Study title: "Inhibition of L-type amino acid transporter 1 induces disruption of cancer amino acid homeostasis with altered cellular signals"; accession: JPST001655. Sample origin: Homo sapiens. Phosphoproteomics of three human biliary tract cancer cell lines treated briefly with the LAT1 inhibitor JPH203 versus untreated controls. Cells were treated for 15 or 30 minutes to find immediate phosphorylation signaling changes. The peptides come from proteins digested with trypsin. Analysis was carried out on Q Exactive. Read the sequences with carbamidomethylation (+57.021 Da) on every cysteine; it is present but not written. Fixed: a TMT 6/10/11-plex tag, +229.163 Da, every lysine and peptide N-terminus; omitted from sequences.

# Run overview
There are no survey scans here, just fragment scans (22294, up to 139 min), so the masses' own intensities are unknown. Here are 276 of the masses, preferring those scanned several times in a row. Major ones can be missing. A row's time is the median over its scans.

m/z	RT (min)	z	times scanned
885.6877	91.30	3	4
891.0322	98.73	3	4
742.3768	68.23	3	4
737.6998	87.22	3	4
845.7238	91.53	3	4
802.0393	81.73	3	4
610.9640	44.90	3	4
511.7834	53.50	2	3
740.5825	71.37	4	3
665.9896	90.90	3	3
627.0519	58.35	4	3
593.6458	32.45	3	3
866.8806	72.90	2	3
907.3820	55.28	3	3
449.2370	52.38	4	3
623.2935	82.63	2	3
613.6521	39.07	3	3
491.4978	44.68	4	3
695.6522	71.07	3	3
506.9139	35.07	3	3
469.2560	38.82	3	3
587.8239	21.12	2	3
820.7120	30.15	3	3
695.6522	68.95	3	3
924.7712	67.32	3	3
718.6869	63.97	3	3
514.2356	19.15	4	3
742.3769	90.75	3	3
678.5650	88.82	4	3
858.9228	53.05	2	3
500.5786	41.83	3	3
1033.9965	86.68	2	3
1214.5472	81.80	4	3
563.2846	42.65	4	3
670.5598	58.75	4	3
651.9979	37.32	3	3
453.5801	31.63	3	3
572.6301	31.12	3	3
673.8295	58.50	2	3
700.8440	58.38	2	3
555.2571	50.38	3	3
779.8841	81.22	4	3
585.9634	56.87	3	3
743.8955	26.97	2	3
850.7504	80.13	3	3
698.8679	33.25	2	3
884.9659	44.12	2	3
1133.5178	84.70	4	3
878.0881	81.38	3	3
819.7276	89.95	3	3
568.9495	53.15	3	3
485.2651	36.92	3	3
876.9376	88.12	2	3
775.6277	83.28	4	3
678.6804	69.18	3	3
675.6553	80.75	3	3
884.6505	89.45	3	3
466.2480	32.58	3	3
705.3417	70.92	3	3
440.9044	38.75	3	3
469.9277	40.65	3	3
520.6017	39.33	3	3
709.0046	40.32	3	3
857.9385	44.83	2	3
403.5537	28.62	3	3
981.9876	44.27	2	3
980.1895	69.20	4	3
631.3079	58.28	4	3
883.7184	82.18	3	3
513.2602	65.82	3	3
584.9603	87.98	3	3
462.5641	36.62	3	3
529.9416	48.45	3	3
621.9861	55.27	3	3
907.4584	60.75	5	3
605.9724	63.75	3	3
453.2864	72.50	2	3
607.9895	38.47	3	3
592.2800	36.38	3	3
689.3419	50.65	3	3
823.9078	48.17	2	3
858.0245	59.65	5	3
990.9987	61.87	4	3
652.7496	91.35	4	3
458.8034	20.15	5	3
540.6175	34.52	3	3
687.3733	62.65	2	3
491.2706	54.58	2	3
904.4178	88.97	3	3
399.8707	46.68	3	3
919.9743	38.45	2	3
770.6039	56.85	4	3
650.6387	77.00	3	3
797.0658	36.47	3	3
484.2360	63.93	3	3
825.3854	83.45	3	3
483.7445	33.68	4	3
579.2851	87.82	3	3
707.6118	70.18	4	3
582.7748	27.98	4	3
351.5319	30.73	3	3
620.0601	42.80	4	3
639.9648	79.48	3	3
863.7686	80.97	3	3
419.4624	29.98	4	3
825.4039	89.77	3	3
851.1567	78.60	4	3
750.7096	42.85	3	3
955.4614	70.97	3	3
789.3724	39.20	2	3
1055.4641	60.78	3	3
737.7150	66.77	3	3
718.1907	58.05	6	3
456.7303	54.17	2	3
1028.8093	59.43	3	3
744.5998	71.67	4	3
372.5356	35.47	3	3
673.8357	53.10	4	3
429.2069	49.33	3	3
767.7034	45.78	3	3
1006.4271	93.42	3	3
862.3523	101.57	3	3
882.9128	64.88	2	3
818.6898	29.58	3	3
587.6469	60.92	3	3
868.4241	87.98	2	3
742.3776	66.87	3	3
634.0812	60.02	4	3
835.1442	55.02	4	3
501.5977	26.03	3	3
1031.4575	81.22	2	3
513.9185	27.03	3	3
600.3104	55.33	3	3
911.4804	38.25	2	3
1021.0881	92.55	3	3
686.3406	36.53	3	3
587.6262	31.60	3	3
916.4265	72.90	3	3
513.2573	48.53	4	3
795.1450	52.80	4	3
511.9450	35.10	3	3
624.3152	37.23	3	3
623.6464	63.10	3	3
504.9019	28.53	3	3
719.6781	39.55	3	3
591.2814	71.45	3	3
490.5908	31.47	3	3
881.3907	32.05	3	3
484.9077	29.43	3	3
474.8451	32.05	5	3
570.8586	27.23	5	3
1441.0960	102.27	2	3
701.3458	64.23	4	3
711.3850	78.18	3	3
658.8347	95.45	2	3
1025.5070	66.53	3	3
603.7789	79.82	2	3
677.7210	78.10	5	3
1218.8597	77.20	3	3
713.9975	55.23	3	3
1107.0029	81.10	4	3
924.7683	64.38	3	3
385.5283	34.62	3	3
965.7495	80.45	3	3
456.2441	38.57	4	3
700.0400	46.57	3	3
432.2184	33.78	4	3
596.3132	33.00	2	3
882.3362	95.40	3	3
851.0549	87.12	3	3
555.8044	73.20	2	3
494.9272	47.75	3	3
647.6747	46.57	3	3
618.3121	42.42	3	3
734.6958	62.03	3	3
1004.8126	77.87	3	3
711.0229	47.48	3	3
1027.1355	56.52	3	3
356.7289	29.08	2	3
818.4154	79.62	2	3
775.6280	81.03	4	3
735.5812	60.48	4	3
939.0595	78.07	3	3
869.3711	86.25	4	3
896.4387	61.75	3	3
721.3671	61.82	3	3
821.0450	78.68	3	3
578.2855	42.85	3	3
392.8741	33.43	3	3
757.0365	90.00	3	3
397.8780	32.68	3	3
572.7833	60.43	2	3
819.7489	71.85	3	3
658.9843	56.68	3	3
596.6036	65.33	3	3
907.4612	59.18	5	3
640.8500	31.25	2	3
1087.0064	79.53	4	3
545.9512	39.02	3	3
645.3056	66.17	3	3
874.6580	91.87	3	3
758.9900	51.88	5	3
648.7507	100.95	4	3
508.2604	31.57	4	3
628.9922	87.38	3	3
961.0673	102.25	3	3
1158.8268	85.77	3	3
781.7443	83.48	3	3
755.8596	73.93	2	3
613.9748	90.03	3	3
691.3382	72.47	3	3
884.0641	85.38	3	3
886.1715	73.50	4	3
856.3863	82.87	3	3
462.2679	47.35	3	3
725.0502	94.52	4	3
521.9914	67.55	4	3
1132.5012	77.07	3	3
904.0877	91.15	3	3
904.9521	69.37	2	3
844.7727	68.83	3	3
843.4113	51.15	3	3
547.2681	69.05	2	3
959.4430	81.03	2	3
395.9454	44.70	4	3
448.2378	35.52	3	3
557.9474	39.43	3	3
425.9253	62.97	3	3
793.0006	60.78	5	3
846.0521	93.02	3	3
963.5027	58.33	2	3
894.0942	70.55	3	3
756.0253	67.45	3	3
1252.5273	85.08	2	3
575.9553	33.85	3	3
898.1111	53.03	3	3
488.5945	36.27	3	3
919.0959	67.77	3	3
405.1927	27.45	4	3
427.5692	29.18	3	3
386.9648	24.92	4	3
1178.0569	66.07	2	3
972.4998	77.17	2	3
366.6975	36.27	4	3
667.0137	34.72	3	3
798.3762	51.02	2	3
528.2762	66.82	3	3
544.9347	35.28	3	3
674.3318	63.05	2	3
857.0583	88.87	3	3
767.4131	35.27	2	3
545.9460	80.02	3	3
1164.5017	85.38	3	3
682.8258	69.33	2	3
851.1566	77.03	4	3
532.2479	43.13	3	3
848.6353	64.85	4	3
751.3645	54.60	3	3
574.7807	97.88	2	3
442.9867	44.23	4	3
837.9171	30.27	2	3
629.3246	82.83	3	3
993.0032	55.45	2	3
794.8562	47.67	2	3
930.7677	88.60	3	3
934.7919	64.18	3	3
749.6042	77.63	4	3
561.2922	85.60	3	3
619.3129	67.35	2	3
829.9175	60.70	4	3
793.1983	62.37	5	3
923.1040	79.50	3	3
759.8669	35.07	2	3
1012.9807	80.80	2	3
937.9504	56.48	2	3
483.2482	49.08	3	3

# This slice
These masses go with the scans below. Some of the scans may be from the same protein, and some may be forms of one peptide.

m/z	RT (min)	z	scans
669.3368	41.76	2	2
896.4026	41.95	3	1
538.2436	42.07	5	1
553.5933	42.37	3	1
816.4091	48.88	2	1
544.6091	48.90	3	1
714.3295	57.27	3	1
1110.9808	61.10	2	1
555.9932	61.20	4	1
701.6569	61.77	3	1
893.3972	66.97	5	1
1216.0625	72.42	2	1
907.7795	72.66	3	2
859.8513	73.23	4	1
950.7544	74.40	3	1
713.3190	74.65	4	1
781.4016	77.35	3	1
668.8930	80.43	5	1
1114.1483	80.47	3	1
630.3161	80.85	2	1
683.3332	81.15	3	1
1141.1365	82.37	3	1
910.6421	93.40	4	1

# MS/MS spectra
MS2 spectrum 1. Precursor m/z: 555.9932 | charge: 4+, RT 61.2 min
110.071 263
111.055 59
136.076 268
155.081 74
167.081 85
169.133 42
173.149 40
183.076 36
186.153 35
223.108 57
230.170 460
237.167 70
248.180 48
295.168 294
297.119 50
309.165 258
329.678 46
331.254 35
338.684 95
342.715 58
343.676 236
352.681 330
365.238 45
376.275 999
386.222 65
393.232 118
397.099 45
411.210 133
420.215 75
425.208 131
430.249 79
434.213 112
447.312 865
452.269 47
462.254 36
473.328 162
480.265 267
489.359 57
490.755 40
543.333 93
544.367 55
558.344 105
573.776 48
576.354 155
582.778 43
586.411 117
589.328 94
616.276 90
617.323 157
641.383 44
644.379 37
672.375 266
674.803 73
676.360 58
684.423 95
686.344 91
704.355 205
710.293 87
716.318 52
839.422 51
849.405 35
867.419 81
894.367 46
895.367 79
Labelled peaks: y1 (376.28); y2 (447.31); y3 (576.35); b1 (393.23); b2 (480.27); b3 (617.32); b3++ (309.17); b4 (704.36); b4++ (352.68); b5 (867.42); b5++ (434.21); b6++ (490.76); y3-H2O (558.34); b2-H2O (462.25); b4-H2O (686.34); b4-H2O++ (343.68); b5-H2O (849.41); b5-H2O++ (425.21); b8-H3PO4++ (582.78); a1 (365.24); a2 (452.27); a3 (589.33); a4 (676.36); a5 (839.42); imm. H (110.07); imm. Y (136.08); cleaved tag (230.17)
ID: YSHSYLS(+79.97)DS(+79.97)DTEAK [0.65] or YSHSYLS(+79.97)DSDT(+79.97)EAK [0.25]
Source protein: Unconventional myosin-XVIIIa (MYO18A, Q92614)

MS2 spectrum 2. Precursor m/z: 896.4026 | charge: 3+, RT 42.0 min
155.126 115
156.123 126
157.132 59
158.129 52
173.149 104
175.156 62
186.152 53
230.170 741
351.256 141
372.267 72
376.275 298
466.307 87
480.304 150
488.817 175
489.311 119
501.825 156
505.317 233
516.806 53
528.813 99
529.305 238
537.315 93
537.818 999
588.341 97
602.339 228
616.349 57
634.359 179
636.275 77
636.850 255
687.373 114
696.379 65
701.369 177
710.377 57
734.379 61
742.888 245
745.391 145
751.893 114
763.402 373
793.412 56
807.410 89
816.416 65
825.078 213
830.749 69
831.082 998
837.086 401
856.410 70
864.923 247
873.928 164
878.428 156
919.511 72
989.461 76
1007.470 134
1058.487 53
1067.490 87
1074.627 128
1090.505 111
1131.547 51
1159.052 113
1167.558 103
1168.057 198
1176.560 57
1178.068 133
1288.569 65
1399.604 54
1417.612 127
Labelled peaks: y1 (376.28); y2 (505.32); y3 (634.36); y4 (763.40); y5 (878.43); y6 (1007.47); b2++ (372.27); b4++ (480.30); b5 (1074.63); b5++ (537.82); b6++ (602.34); y3-H2O (616.35); y4-H2O (745.39); y6-H2O (989.46); y7-H3PO4 (1090.51); b5-H2O++ (528.81); b5-NH3++ (529.31); b7-H3PO4++ (636.85); b8-H3PO4++ (701.37); cleaved tag (230.17)
ID: KRSEDES(+79.97)ET(+79.97)EDEEEK [0.99]
Source protein: DNA replication licensing factor MCM3 (MCM3, P25205)

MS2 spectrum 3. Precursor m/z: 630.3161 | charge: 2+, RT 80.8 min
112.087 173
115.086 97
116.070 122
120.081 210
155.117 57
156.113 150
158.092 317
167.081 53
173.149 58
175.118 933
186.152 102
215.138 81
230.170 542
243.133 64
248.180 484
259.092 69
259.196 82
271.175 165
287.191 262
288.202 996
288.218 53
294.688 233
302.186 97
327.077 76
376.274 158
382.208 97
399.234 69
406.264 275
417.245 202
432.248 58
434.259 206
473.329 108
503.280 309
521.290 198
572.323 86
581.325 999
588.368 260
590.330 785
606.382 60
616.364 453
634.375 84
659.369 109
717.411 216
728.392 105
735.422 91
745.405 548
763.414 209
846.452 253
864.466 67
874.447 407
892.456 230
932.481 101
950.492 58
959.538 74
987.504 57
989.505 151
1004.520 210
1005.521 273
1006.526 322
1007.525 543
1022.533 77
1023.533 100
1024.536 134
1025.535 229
Labelled peaks: y1 (175.12); y2 (288.20); y3 (417.25); y5 (659.37); b1 (287.19); b2 (434.26); y1-NH3 (158.09); y2-NH3 (271.18); y3-H2O (399.23); y6-H3PO4 (728.39); b3-H3PO4 (503.28); b4-H3PO4 (616.36); b5-H3PO4 (745.41); b6-H3PO4 (874.45); a1 (259.20); a2 (406.26); precursor-H3PO4++ (581.33); int. LE-CO (215.14); int. LE (243.13); int. EE (259.09); imm. R-NH3 (112.09); imm. F (120.08); cleaved tag (230.17)
ID: GFS(+79.97)LEELR [0.99]
Source protein: Large ribosomal subunit protein eL13 (RPL13, P26373)

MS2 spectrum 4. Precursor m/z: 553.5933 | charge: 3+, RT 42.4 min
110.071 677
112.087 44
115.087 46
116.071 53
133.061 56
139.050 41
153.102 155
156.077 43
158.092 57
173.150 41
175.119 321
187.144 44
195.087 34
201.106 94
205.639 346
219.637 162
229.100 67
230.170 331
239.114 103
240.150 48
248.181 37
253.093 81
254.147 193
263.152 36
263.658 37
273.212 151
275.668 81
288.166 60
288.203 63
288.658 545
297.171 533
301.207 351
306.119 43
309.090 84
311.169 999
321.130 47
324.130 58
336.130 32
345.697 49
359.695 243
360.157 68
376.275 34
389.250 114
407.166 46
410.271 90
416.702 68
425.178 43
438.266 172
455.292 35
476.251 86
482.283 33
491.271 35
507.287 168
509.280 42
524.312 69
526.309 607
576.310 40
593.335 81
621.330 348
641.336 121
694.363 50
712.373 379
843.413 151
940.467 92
Labelled peaks: y1 (175.12); y2 (288.20); y3 (389.25); y4 (526.31); y4++ (263.66); y5 (641.34); y6 (712.37); y7 (843.41); y8 (940.47); b1 (301.21); b2 (438.27); b2++ (219.64); b4++ (360.16); y1-NH3 (158.09); y4-NH3 (509.28); y6-H2O (694.36); b3-H3PO4 (507.29); b3-H3PO4++ (254.15); b4-H3PO4 (621.33); b4-H3PO4++ (311.17); b5-H3PO4++ (359.70); a1 (273.21); a2 (410.27); int. PM-CO (201.11); int. PM (229.10); int. HT (239.11); int. DH (253.09); int. ADH (324.13); int. ADHT (425.18); imm. H (110.07); imm. R-NH3 (112.09); cleaved tag (230.17)
ID: AHS(+79.97)NPMADHTLR [0.99]
Source protein: tRNA (guanine-N(7)-)-methyltransferase (METTL1, Q9UBP6)

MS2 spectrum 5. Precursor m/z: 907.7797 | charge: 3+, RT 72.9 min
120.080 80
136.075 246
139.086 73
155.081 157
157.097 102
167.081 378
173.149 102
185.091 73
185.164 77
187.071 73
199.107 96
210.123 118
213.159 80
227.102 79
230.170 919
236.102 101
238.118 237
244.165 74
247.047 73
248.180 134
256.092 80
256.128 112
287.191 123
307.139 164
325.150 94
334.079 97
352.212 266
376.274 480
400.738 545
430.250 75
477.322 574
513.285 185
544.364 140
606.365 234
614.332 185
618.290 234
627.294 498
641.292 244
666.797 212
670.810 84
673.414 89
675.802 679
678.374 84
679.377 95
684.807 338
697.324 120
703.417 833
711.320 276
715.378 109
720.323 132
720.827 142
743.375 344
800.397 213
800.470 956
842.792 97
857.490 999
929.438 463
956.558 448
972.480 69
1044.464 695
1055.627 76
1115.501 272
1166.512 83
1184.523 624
Labelled peaks: none made
ID: none found

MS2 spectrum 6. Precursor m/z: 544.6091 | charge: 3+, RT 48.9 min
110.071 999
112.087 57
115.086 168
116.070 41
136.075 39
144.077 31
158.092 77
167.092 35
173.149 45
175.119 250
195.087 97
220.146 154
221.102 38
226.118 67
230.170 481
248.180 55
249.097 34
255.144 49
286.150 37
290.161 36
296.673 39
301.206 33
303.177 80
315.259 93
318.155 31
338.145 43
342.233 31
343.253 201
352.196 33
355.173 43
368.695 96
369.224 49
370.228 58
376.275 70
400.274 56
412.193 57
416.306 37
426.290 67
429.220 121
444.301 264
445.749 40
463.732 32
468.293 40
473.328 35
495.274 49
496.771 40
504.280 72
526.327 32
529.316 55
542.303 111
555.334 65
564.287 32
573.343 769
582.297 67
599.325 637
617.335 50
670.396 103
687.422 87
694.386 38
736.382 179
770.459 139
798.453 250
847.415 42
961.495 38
Labelled peaks: y1 (175.12); y2 (303.18); b1 (343.25); b2 (444.30); b3 (573.34); b4 (670.40); b5 (798.45); b7++ (496.77); y1-NH3 (158.09); y2-NH3 (286.15); y4-H3PO4 (429.22); y5-H3PO4 (542.30); y6-H3PO4 (599.33); y7-H3PO4 (736.38); y7-H3PO4++ (368.70); y9-H3PO4 (961.50); b2-H2O (426.29); b3-H2O (555.33); a1 (315.26); a2 (416.31); a5 (770.46); int. HG-CO (167.09); int. HG (195.09); int. PQ (226.12); imm. H (110.07); imm. R-NH3 (112.09); cleaved tag (230.17)
ID: LTEPQHGLGS(+79.97)QR [0.99]
Source protein: Stromal interaction molecule 1 (STIM1, Q13586)

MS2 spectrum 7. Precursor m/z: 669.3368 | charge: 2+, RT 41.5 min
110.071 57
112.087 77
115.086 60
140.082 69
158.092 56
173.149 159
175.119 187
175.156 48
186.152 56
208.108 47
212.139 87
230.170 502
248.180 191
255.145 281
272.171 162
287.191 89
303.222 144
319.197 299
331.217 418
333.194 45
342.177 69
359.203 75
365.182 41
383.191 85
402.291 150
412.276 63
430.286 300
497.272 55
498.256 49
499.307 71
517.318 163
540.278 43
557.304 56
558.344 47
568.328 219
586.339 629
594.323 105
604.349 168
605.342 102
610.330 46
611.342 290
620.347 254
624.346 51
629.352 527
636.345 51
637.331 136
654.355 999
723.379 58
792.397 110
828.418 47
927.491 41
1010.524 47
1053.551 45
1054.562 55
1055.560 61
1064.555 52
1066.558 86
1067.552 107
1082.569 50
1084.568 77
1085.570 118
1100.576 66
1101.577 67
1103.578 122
Labelled peaks: y1 (175.12); y2 (272.17); y3 (359.20); y5 (557.30); y6 (654.36); b1 (331.22); b2 (430.29); b3 (517.32); y1-NH3 (158.09); y2-NH3 (255.15); y3-NH3 (342.18); y5-NH3 (540.28); y6-H2O (636.35); y6-NH3 (637.33); y7-H3PO4 (723.38); b2-H2O (412.28); b3-H2O (499.31); b4-H3PO4 (586.34); a1 (303.22); a2 (402.29); precursor-H3PO4++ (620.35); int. PPTS (383.19); imm. R-NH3 (112.09); cleaved tag (230.17)
ID: TVSS(+79.97)PPTSPR [0.98]
Source protein: Signal recognition particle subunit SRP72 (SRP72, O76094)

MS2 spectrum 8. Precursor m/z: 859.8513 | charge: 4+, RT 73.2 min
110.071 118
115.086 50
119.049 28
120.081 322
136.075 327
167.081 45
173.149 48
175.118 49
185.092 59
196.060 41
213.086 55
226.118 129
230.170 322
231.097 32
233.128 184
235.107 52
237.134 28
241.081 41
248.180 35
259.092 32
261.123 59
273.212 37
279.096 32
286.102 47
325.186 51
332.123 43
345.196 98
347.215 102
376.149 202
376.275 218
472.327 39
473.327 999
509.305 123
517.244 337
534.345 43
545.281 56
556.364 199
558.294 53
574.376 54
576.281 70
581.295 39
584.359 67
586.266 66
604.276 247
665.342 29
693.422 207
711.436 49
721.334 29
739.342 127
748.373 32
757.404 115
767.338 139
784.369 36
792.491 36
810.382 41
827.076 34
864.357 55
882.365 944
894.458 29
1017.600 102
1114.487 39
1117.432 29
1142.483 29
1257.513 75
Labelled peaks: y1 (376.28); y2 (473.33); y7++ (558.29); b1 (345.20); b3 (517.24); b4 (604.28); b5 (767.34); b6 (882.37); b8 (1142.48); b9 (1257.51); y3-H3PO4 (556.36); y4-H3PO4 (693.42); y4-H3PO4++ (347.22); y5-H3PO4 (792.49); y7-H3PO4 (1017.60); y7-H3PO4++ (509.31); b4-H2O (586.27); b6-H2O (864.36); a4 (576.28); a5 (739.34); a8 (1114.49); int. DP-CO (185.09); int. DP (213.09); int. PQ (226.12); int. TE (231.10); int. PY-CO (233.13); int. VH (237.13); int. EE-H2O (241.08); int. EE (259.09); int. PY (261.12); int. YD (279.10); int. PQV (325.19); int. YDP (376.15); imm. H (110.07); imm. F (120.08); imm. Y (136.08); cleaved tag (230.17)
ID: DGDSYDPYDFS(+79.97)DTEEEM(+15.99)PQVHT(+79.97)PK [0.55] or DGDSYDPYDFSDT(+79.97)EEEM(+15.99)PQVHT(+79.97)PK [0.40]
Source protein: DNA replication licensing factor MCM3 (MCM3, P25205)

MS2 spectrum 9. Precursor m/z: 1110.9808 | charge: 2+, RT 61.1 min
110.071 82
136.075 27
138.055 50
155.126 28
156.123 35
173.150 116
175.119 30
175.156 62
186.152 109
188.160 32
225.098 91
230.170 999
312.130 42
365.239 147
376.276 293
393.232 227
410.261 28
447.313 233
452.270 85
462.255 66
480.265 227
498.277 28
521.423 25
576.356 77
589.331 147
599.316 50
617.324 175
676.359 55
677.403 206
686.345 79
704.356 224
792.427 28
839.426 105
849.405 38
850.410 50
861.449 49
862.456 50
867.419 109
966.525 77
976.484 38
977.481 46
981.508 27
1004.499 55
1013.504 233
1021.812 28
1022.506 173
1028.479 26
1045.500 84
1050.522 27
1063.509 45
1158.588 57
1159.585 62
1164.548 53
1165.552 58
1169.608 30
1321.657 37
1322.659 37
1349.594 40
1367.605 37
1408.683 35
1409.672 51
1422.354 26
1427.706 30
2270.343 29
Labelled peaks: y1 (376.28); y2 (447.31); y3 (576.36); y4 (677.40); y5 (792.43); b1 (393.23); b2 (480.27); b3 (617.32); b4 (704.36); b5 (867.42); y6-H3PO4 (861.45); y7-H3PO4 (976.48); b2-H2O (462.26); b3-H2O (599.32); b4-H2O (686.35); b5-H2O (849.41); b8-H3PO4 (1164.55); a1 (365.24); a2 (452.27); a3 (589.33); a4 (676.36); a5 (839.43); int. SH (225.10); int. SHS (312.13); imm. H (110.07); imm. Y (136.08); cleaved tag (230.17); y6-H3PO4 iso1 (862.46); y7-H3PO4 iso1 (977.48); b8-H3PO4 iso1 (1165.55)
ID: YSHSYLS(+79.97)DS(+79.97)DTEAK [0.90] or YSHS(+79.97)YLSDS(+79.97)DTEAK [0.05]
Source protein: Unconventional myosin-XVIIIa (MYO18A, Q92614)

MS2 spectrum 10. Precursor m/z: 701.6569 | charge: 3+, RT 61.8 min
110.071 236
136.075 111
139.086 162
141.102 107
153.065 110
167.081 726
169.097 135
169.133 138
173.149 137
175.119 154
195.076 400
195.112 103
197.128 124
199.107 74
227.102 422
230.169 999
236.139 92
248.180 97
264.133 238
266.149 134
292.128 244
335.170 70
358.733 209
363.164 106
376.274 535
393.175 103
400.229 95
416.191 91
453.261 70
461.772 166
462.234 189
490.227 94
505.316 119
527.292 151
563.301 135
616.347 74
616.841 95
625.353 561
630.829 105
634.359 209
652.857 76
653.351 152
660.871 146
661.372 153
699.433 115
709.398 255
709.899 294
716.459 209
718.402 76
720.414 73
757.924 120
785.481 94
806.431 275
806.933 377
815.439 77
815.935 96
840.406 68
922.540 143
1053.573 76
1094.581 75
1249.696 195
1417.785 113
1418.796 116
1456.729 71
Labelled peaks: none made
ID: unassigned

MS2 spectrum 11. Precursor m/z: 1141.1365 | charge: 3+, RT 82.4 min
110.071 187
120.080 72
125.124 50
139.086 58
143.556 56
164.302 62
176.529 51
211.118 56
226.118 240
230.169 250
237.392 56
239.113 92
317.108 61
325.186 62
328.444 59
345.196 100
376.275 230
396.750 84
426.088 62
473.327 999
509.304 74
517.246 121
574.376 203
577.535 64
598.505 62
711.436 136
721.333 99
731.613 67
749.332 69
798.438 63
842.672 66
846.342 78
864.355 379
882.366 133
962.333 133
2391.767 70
Labelled peaks: y1 (376.28); y2 (473.33); y3 (574.38); y4 (711.44); b1 (345.20); b3 (517.25); b6 (962.33); y5-H2O++ (396.75); y7-H2O++ (509.30); b5-H3PO4 (749.33); b6-H3PO4 (864.36); int. HT-CO (211.12); int. PQ (226.12); int. HT (239.11); int. PQV (325.19); imm. H (110.07); imm. F (120.08); cleaved tag (230.17)
ID: DGDS(+79.97)YDPYDFS(+79.97)DTEEEMPQVHTPK with an M+1 precursor [0.40] or DGDS(+79.97)YDPYDFSDT(+79.97)EEEMPQVHTPK with an M+1 precursor [0.25] or DGDS(+79.97)YDPY(+79.97)DFSDTEEEMPQVHTPK with an M+1 precursor [0.20]
Source protein: DNA replication licensing factor MCM3 (MCM3, P25205)

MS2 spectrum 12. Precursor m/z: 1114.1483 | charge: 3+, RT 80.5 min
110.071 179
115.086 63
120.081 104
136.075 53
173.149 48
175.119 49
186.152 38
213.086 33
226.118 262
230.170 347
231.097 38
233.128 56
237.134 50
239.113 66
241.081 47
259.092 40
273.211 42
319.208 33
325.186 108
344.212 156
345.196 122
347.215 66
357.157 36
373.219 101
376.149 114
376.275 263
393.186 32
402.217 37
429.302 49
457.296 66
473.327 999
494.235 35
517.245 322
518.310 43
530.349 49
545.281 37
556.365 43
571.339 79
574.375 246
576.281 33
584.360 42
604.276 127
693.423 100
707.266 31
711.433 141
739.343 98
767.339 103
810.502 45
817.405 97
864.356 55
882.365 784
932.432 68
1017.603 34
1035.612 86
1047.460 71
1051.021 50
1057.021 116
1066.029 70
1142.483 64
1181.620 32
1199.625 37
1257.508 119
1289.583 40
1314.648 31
Labelled peaks: y1 (376.28); y2 (473.33); y3 (574.38); y4 (711.43); y5 (810.50); y7 (1035.61); y7++ (518.31); b1 (345.20); b2 (402.22); b3 (517.25); b4 (604.28); b5 (767.34); b6 (882.37); b8 (1142.48); b9 (1257.51); y3-H2O (556.37); y4-H2O (693.42); y4-H2O++ (347.22); y7-H2O (1017.60); b6-H2O (864.36); a4 (576.28); a5 (739.34); int. DP (213.09); int. PQ (226.12); int. TE (231.10); int. VH (237.13); int. HT (239.11); int. EE-H2O (241.08); int. EE (259.09); int. PQV (325.19); int. MPQ (357.16); int. YDP (376.15); imm. H (110.07); imm. F (120.08); imm. Y (136.08); cleaved tag (230.17)
ID: DGDSYDPYDFS(+79.97)DTEEEMPQVHTPK [0.55] or DGDSYDPYDFSDT(+79.97)EEEMPQVHTPK [0.40]
Source protein: DNA replication licensing factor MCM3 (MCM3, P25205)

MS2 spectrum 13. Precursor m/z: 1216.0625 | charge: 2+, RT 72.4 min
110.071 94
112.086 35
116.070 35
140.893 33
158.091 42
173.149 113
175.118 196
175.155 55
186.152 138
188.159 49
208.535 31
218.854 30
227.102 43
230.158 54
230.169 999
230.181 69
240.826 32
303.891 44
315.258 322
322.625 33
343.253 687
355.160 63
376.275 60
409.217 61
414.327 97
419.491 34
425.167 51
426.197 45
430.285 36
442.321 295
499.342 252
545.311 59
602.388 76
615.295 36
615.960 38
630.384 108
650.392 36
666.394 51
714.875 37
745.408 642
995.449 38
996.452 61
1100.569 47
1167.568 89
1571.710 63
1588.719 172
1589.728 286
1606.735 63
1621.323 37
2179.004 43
Labelled peaks: y1 (175.12); y3 (409.22); y8 (995.45); b1 (343.25); b2 (442.32); b3 (499.34); b4 (630.38); b5 (745.41); y1-NH3 (158.09); y14-H3PO4 (1588.72); a1 (315.26); a2 (414.33); a4 (602.39); int. PE (227.10); int. PEQ (355.16); int. PEQA (426.20); imm. R-NH3 (112.09); cleaved tag (230.17); y14-H3PO4 iso1 (1589.73)
ID: LVGMDPEQAS(+79.97)VTNQNEYAR [0.85]
Source protein: Palmitoyltransferase ZDHHC20 (ZDHHC20, Q5W0Z9)

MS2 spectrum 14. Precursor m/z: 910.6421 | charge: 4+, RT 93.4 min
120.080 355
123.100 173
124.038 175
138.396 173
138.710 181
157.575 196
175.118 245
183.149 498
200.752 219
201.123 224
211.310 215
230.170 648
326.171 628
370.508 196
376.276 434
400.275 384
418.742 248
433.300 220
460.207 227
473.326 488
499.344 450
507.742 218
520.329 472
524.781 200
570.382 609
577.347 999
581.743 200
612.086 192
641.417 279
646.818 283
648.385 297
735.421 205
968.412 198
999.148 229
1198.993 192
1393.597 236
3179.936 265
Labelled peaks: y1 (376.28); y2 (433.30); y3 (520.33); y4 (577.35); y5 (648.39); y6 (735.42); b2 (400.28); b3 (499.34); b4 (570.38); b5 (641.42); y11-NH3 (1393.60); int. DIP (326.17); cleaved tag (230.17)
ID: GIVAAS(+79.97)GSETEDEDSM(+15.99)DIPLDLS(+79.97)S(+79.97)SAGSGK [0.15] or GIVAAS(+79.97)GS(+79.97)ETEDEDSM(+15.99)DIPLDLS(+79.97)SSAGSGK [0.10] or GIVAAS(+79.97)GS(+79.97)ETEDEDSM(+15.99)DIPLDLSS(+79.97)SAGSGK [0.05] or GIVAAS(+79.97)GSETEDEDS(+79.97)M(+15.99)DIPLDLS(+79.97)SSAGSGK [0.05]
Source protein: Homeobox protein TGIF1 (TGIF1, Q15583), if the peptide is right

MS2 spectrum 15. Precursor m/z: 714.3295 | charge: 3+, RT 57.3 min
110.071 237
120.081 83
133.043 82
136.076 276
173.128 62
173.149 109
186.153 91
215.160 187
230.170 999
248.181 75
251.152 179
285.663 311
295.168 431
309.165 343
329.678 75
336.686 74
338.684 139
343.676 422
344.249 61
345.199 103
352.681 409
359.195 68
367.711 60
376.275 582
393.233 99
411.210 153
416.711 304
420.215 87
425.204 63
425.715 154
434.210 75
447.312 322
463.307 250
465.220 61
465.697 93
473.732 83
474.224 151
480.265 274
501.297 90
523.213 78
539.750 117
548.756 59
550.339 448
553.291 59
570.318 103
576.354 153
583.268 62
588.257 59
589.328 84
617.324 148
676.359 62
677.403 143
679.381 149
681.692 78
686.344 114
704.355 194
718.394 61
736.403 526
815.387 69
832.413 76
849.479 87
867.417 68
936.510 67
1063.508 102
Labelled peaks: y1 (376.28); y2 (447.31); y3 (576.35); y4 (677.40); b1 (393.23); b2 (480.27); b3 (617.32); b3++ (309.17); b4 (704.36); b4++ (352.68); b5 (867.42); b5++ (434.21); y8-H3PO4 (1063.51); b4-H2O (686.34); b4-H2O++ (343.68); b5-H2O++ (425.20); a3 (589.33); a4 (676.36); imm. H (110.07); imm. Y (136.08); cleaved tag (230.17)
ID: YSHSYLSDS(+79.97)DTEAK [0.50] or YSHSYLS(+79.97)DSDTEAK [0.45]
Source protein: Unconventional myosin-XVIIIa (MYO18A, Q92614)

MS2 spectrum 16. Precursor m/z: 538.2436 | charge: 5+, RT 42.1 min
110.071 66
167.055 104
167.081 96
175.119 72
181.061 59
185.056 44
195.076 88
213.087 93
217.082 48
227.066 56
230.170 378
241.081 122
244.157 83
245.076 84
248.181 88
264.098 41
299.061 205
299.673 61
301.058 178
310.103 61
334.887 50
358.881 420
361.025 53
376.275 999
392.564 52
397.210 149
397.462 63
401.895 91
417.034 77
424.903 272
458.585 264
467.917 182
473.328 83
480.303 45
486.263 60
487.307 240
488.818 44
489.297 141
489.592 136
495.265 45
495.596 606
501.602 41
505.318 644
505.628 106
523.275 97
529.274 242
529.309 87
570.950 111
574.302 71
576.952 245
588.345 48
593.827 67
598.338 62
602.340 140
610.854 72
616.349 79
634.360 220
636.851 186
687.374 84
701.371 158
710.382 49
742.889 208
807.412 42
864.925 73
The same neutral mass as scan 2, at another charge and at about the same time. Recurring here: that scan's b4++, b6++, y1, y2 and y3.
Labelled peaks: y1 (376.28); y2 (505.32); y3 (634.36); b4++ (480.30); b5+++ (358.88); b6++ (602.34); b6+++ (401.90); y2-H2O (487.31); y2-H2O++ (244.16); y3-H2O (616.35); b5-NH3++ (529.31); b6-NH3++ (593.83); b7-H3PO4++ (636.85); b8-H3PO4++ (701.37); cleaved tag (230.17)
ID: KRSEDES(+79.97)ET(+79.97)EDEEEK [0.99]
Source protein: DNA replication licensing factor MCM3 (MCM3, P25205)

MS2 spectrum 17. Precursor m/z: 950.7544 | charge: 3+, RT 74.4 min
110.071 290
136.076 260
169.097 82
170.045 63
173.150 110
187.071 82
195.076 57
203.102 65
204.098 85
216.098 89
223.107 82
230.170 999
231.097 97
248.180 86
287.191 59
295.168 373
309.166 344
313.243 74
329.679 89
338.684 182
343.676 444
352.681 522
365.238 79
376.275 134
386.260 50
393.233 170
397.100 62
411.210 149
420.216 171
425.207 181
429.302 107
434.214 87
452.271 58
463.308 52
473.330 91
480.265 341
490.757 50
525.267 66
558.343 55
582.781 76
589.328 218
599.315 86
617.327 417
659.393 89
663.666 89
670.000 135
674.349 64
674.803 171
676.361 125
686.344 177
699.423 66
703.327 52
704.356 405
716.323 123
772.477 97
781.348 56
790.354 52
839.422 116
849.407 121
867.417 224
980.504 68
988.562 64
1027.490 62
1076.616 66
Against scan 9, this peptide measures about 629.29 Da heavier. The peaks in common include that scan's b1, b2, b3, b4 and b5. Moved by the same mass: scan 9's y2 to 1076.62 (y8 here).
Labelled peaks: y2 (204.10); y8 (1076.62); b1 (393.23); b2 (480.27); b3 (617.33); b3++ (309.17); b4 (704.36); b4++ (352.68); b5 (867.42); b5++ (434.21); b6 (980.50); b6++ (490.76); y2-NH3 (187.07); b3-H2O (599.32); b4-H2O (686.34); b4-H2O++ (343.68); b5-H2O (849.41); b5-H2O++ (425.21); b7-H3PO4++ (525.27); b8-H3PO4++ (582.78); a1 (365.24); a2 (452.27); a3 (589.33); a4 (676.36); a5 (839.42); int. TE-CO (203.10); int. TN (216.10); int. TE (231.10); int. AK (429.30); int. EAK (558.34); int. TEAK (659.39); imm. H (110.07); imm. Y (136.08); cleaved tag (230.17)
ID: YSHSYLS(+79.97)DS(+79.97)DTEAKLTETNA [0.50] or YSHSYLS(+79.97)DSDT(+79.97)EAKLTETNA [0.35] or YSHSYLS(+79.97)DSDTEAKLT(+79.97)ETNA [0.05] or YSHSYLS(+79.97)DSDTEAKLTET(+79.97)NA [0.05]
Source protein: Unconventional myosin-XVIIIa (MYO18A, Q92614)

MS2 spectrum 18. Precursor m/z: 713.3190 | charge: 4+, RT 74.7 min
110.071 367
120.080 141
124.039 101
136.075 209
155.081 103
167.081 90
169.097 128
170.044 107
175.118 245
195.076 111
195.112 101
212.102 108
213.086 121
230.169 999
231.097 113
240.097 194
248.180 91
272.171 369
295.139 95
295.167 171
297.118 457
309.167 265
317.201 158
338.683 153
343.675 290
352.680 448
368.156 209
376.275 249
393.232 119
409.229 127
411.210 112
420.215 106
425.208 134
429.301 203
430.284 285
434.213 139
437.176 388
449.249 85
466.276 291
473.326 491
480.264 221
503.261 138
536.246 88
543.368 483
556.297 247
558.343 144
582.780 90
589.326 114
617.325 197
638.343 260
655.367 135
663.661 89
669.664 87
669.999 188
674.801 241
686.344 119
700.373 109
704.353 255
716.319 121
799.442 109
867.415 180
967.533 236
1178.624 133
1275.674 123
Labelled peaks: b1 (393.23); b2 (480.26); b3 (617.33); b3++ (309.17); b4 (704.35); b4++ (352.68); b5 (867.42); b5++ (434.21); b4-H2O (686.34); b4-H2O++ (343.68); b5-H2O++ (425.21); b8-H3PO4++ (582.78); a3 (589.33); int. EAK (558.34); imm. H (110.07); imm. Y (136.08); cleaved tag (230.17)
ID: YSHSYLS(+79.97)DSDTEAKLTET(+79.97)NA [0.40] or YSHSYLS(+79.97)DSDTEAKLT(+79.97)ETNA [0.15] or YSHSYLS(+79.97)DS(+79.97)DTEAKLTETNA [0.10] or YSHSYLS(+79.97)DSDT(+79.97)EAKLTETNA [0.10]
Source protein: Unconventional myosin-XVIIIa (MYO18A, Q92614), if the peptide is right

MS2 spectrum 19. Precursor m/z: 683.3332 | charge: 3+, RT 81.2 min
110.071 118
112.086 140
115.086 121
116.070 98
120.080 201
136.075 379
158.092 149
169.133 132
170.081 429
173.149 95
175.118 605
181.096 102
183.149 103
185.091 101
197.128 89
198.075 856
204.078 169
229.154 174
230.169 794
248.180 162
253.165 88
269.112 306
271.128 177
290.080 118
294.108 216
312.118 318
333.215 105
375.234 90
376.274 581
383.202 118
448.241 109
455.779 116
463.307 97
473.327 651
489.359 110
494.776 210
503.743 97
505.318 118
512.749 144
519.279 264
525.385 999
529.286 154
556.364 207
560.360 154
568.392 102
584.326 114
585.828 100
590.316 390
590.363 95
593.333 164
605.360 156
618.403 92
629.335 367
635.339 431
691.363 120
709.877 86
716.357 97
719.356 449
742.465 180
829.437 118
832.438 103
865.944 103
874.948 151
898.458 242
Labelled peaks: y1 (175.12); y3 (375.23); b2 (448.24); b3 (519.28); b4 (590.32); b5 (719.36); b6 (832.44); b7++ (494.78); y1-NH3 (158.09); y6-CH4SO (716.36); y7-CH4SO (829.44); b8-H3PO4++ (529.29); b9-H3PO4++ (585.83); a1 (333.22); a5 (691.36); imm. R-NH3 (112.09); cleaved tag (230.17)
ID: MSAAELRS(+79.97)LEEM(+15.99)SLR [0.99]
Source protein: Unconventional myosin-XVIIIa (MYO18A, Q92614)

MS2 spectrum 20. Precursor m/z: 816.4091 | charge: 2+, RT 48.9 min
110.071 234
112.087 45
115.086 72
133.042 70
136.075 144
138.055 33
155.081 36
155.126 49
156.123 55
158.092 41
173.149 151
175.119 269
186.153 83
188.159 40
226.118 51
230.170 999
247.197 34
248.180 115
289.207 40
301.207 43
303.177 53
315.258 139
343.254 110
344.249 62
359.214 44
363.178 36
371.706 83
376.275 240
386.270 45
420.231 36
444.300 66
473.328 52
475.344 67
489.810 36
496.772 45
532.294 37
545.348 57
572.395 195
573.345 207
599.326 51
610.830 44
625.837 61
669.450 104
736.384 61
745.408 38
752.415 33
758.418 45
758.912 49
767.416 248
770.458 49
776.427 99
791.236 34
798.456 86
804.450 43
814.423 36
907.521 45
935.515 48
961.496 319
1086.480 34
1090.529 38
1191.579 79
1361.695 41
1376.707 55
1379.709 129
The same neutral mass as scan 6, in a different charge state and at about the same time. The peaks in common include that scan's b1, b2, b3, b5, b7++, y1 and y2.
Labelled peaks: y1 (175.12); y2 (303.18); b1 (343.25); b2 (444.30); b3 (573.35); b5 (798.46); b6 (935.52); b7++ (496.77); y1-NH3 (158.09); y6-H3PO4 (599.33); y7-H3PO4 (736.38); y9-H3PO4 (961.50); y10-H3PO4 (1090.53); y11-H3PO4 (1191.58); a1 (315.26); a3 (545.35); a5 (770.46); a6 (907.52); precursor-H3PO4++ (767.42); int. PQH (363.18); imm. H (110.07); imm. R-NH3 (112.09); cleaved tag (230.17)
ID: LTEPQHGLGS(+79.97)QR [0.99]
Source protein: Stromal interaction molecule 1 (STIM1, Q13586)

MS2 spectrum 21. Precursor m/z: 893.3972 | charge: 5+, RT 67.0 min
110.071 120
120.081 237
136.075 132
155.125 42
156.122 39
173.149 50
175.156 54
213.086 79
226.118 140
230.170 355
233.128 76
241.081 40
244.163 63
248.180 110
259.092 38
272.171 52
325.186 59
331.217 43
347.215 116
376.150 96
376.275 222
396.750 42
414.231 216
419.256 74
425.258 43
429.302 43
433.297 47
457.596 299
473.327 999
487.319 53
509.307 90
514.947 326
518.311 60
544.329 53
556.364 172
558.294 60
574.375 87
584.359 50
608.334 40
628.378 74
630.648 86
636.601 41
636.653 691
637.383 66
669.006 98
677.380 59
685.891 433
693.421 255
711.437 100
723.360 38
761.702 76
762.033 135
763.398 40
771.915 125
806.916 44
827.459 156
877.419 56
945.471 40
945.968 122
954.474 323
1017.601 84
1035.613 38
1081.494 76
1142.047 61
Labelled peaks: y1 (376.28); y2 (473.33); y7++ (558.29); b1 (331.22); b2 (487.32); b2++ (244.16); b5 (827.46); b5++ (414.23); b7++ (628.38); b7+++ (419.26); b8++ (685.89); b8+++ (457.60); b10++ (771.92); b10+++ (514.95); b13++ (954.47); b13+++ (636.65); b14+++ (669.01); b15+++ (723.36); b16++ (1142.05); b16+++ (761.70); y3-H3PO4 (556.36); y4-H3PO4 (693.42); y4-H3PO4++ (347.22); y5-H3PO4++ (396.75); y7-H3PO4 (1017.60); y7-H3PO4++ (509.31); b8-NH3++ (677.38); b10-NH3++ (763.40); b11-NH3++ (806.92); b13-H2O++ (945.47); b13-NH3++ (945.97); int. PD (213.09); int. QP (226.12); int. EE-H2O (241.08); int. EE (259.09); int. PQV (325.19); int. YDP (376.15); int. AK (429.30); int. DAK (544.33); imm. H (110.07); imm. F (120.08); imm. Y (136.08); cleaved tag (230.17); b16+++ iso1 (762.03)
ID: TRQPDAKDGDSYDPYDFS(+79.97)DTEEEM(+15.99)PQVHT(+79.97)PK with an M+1 precursor [0.50] or TRQPDAKDGDSYDPYDFSDT(+79.97)EEEM(+15.99)PQVHT(+79.97)PK with an M+1 precursor [0.35] or TRQPDAKDGDSYDPYDFS(+79.97)DT(+79.97)EEEM(+15.99)PQVHTPK with an M+1 precursor [0.05]
Source protein: DNA replication licensing factor MCM3 (MCM3, P25205)

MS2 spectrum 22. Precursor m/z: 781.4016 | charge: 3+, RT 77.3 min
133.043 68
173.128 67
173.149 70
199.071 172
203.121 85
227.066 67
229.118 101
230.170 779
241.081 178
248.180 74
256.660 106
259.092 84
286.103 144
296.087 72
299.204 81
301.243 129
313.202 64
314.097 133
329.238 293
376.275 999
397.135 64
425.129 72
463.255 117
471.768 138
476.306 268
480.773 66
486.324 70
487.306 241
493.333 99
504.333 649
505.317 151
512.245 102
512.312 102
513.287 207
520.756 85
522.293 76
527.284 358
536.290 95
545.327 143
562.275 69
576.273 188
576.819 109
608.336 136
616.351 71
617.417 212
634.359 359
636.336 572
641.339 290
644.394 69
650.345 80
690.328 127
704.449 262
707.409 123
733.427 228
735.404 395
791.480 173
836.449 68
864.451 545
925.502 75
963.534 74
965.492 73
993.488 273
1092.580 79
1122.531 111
Labelled peaks: y1 (376.28); y2 (505.32); y3 (634.36); y4 (733.43); y6 (963.53); y7 (1092.58); b7++ (512.25); b8++ (576.27); b10++ (690.33); y2-H2O (487.31); y3-H2O (616.35); b3-H3PO4 (512.31); b3-H3PO4++ (256.66); b4-H3PO4++ (313.20); b7-H3PO4 (925.50); b7-H3PO4++ (463.26); b8-H3PO4++ (527.28); b9-H3PO4++ (576.82); b10-H3PO4++ (641.34); cleaved tag (230.17)
ID: RGS(+79.97)IGENQVEVMVEEK [0.99]
Source protein: Caldesmon (CALD1, Q05682)

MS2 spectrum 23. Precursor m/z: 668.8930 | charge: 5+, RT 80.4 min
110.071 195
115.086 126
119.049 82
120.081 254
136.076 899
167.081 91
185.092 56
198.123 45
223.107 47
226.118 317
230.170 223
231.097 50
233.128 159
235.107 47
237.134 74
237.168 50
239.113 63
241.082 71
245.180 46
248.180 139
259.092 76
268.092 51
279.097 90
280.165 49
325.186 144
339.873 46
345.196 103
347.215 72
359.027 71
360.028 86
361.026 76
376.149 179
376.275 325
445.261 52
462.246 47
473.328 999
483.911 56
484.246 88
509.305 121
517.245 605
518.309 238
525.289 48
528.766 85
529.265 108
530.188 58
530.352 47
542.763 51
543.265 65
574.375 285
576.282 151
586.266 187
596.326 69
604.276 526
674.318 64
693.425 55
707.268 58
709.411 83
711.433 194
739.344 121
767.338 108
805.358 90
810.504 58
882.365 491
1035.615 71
Labelled peaks: y1 (376.28); y2 (473.33); y2++ (237.17); y3 (574.38); y4 (711.43); y5 (810.50); y7 (1035.62); y7++ (518.31); b1 (345.20); b3 (517.25); b4 (604.28); b5 (767.34); b6 (882.37); y4-H2O (693.43); y4-H2O++ (347.22); y7-H2O++ (509.31); b4-H2O (586.27); a4 (576.28); a5 (739.34); int. PQ-CO (198.12); int. PQ (226.12); int. TE (231.10); int. VH (237.13); int. HT (239.11); int. EE-H2O (241.08); int. EE (259.09); int. YD (279.10); int. PQV (325.19); int. YDP (376.15); int. PQVH (462.25); imm. H (110.07); imm. F (120.08); imm. Y (136.08); cleaved tag (230.17)
ID: DGDSYDPYDFS(+79.97)DTEEEMPQVHTPK [0.40] or DGDSYDPY(+79.97)DFSDTEEEMPQVHTPK [0.25] or DGDSYDPYDFSDT(+79.97)EEEMPQVHTPK [0.25]
Source protein: DNA replication licensing factor MCM3 (MCM3, P25205)

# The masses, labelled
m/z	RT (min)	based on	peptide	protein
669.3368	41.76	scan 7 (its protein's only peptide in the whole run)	TVSS(+79.97)PPTSPR	SRP72 (rests on one peptide)
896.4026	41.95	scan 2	KRSEDES(+79.97)ET(+79.97)EDEEEK	MCM3
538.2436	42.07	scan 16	KRSEDES(+79.97)ET(+79.97)EDEEEK	MCM3
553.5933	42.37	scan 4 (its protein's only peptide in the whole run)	AHS(+79.97)NPMADHTLR	METTL1 (rests on one peptide)
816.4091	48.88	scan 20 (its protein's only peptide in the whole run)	LTEPQHGLGS(+79.97)QR	STIM1 (rests on one peptide)
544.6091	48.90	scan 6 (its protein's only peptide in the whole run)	LTEPQHGLGS(+79.97)QR	STIM1 (rests on one peptide)
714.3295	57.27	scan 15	YSHSYLSDS(+79.97)DTEAK (site uncertain)	MYO18A
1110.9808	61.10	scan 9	YSHSYLS(+79.97)DS(+79.97)DTEAK (site uncertain)	MYO18A
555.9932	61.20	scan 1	YSHSYLS(+79.97)DS(+79.97)DTEAK (site uncertain)	MYO18A
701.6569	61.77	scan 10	unknown	-
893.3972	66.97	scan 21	TRQPDAKDGDSYDPYDFS(+79.97)DTEEEM(+15.99)PQVHT(+79.97)PK with an M+1 precursor (site uncertain)	MCM3
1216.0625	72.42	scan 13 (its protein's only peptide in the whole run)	LVGMDPEQAS(+79.97)VTNQNEYAR	ZDHHC20 (rests on one peptide)
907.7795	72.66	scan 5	unknown	-
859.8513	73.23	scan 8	DGDSYDPYDFS(+79.97)DTEEEM(+15.99)PQVHT(+79.97)PK (site uncertain)	MCM3
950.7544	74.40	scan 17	YSHSYLS(+79.97)DS(+79.97)DTEAKLTETNA (site uncertain)	MYO18A
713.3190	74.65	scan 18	YSHSYLS(+79.97)DSDTEAKLTET(+79.97)NA (only a guess)	MYO18A, if the peptide is right
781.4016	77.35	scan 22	RGS(+79.97)IGENQVEVMVEEK	CALD1
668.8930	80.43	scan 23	DGDSYDPYDFS(+79.97)DTEEEMPQVHTPK (site uncertain)	MCM3
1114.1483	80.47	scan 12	DGDSYDPYDFS(+79.97)DTEEEMPQVHTPK (site uncertain)	MCM3
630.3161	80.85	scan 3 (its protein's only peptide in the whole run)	GFS(+79.97)LEELR	RPL13 (rests on one peptide)
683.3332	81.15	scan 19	MSAAELRS(+79.97)LEEM(+15.99)SLR	MYO18A
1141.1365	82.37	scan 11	DGDS(+79.97)YDPYDFS(+79.97)DTEEEMPQVHTPK with an M+1 precursor (site uncertain)	MCM3
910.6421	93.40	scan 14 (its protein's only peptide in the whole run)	GIVAAS(+79.97)GSETEDEDSM(+15.99)DIPLDLS(+79.97)S(+79.97)SAGSGK (only a guess)	TGIF1, if the peptide is right (rests on one peptide)

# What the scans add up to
- Scans 1, 9, 15, 17 and 19: 3 peptides of Unconventional myosin-XVIIIa (MYO18A, Q92614). These scans cover residues 28-42 and 2035-2054 of its 2054 residues. Scan 18 may belong here too.
- Scans 2, 8, 11, 12, 16, 21 and 23: 3 peptides of DNA replication licensing factor MCM3 (MCM3, P25205). These scans cover residues 666-680 and 694-724 of its 808 residues.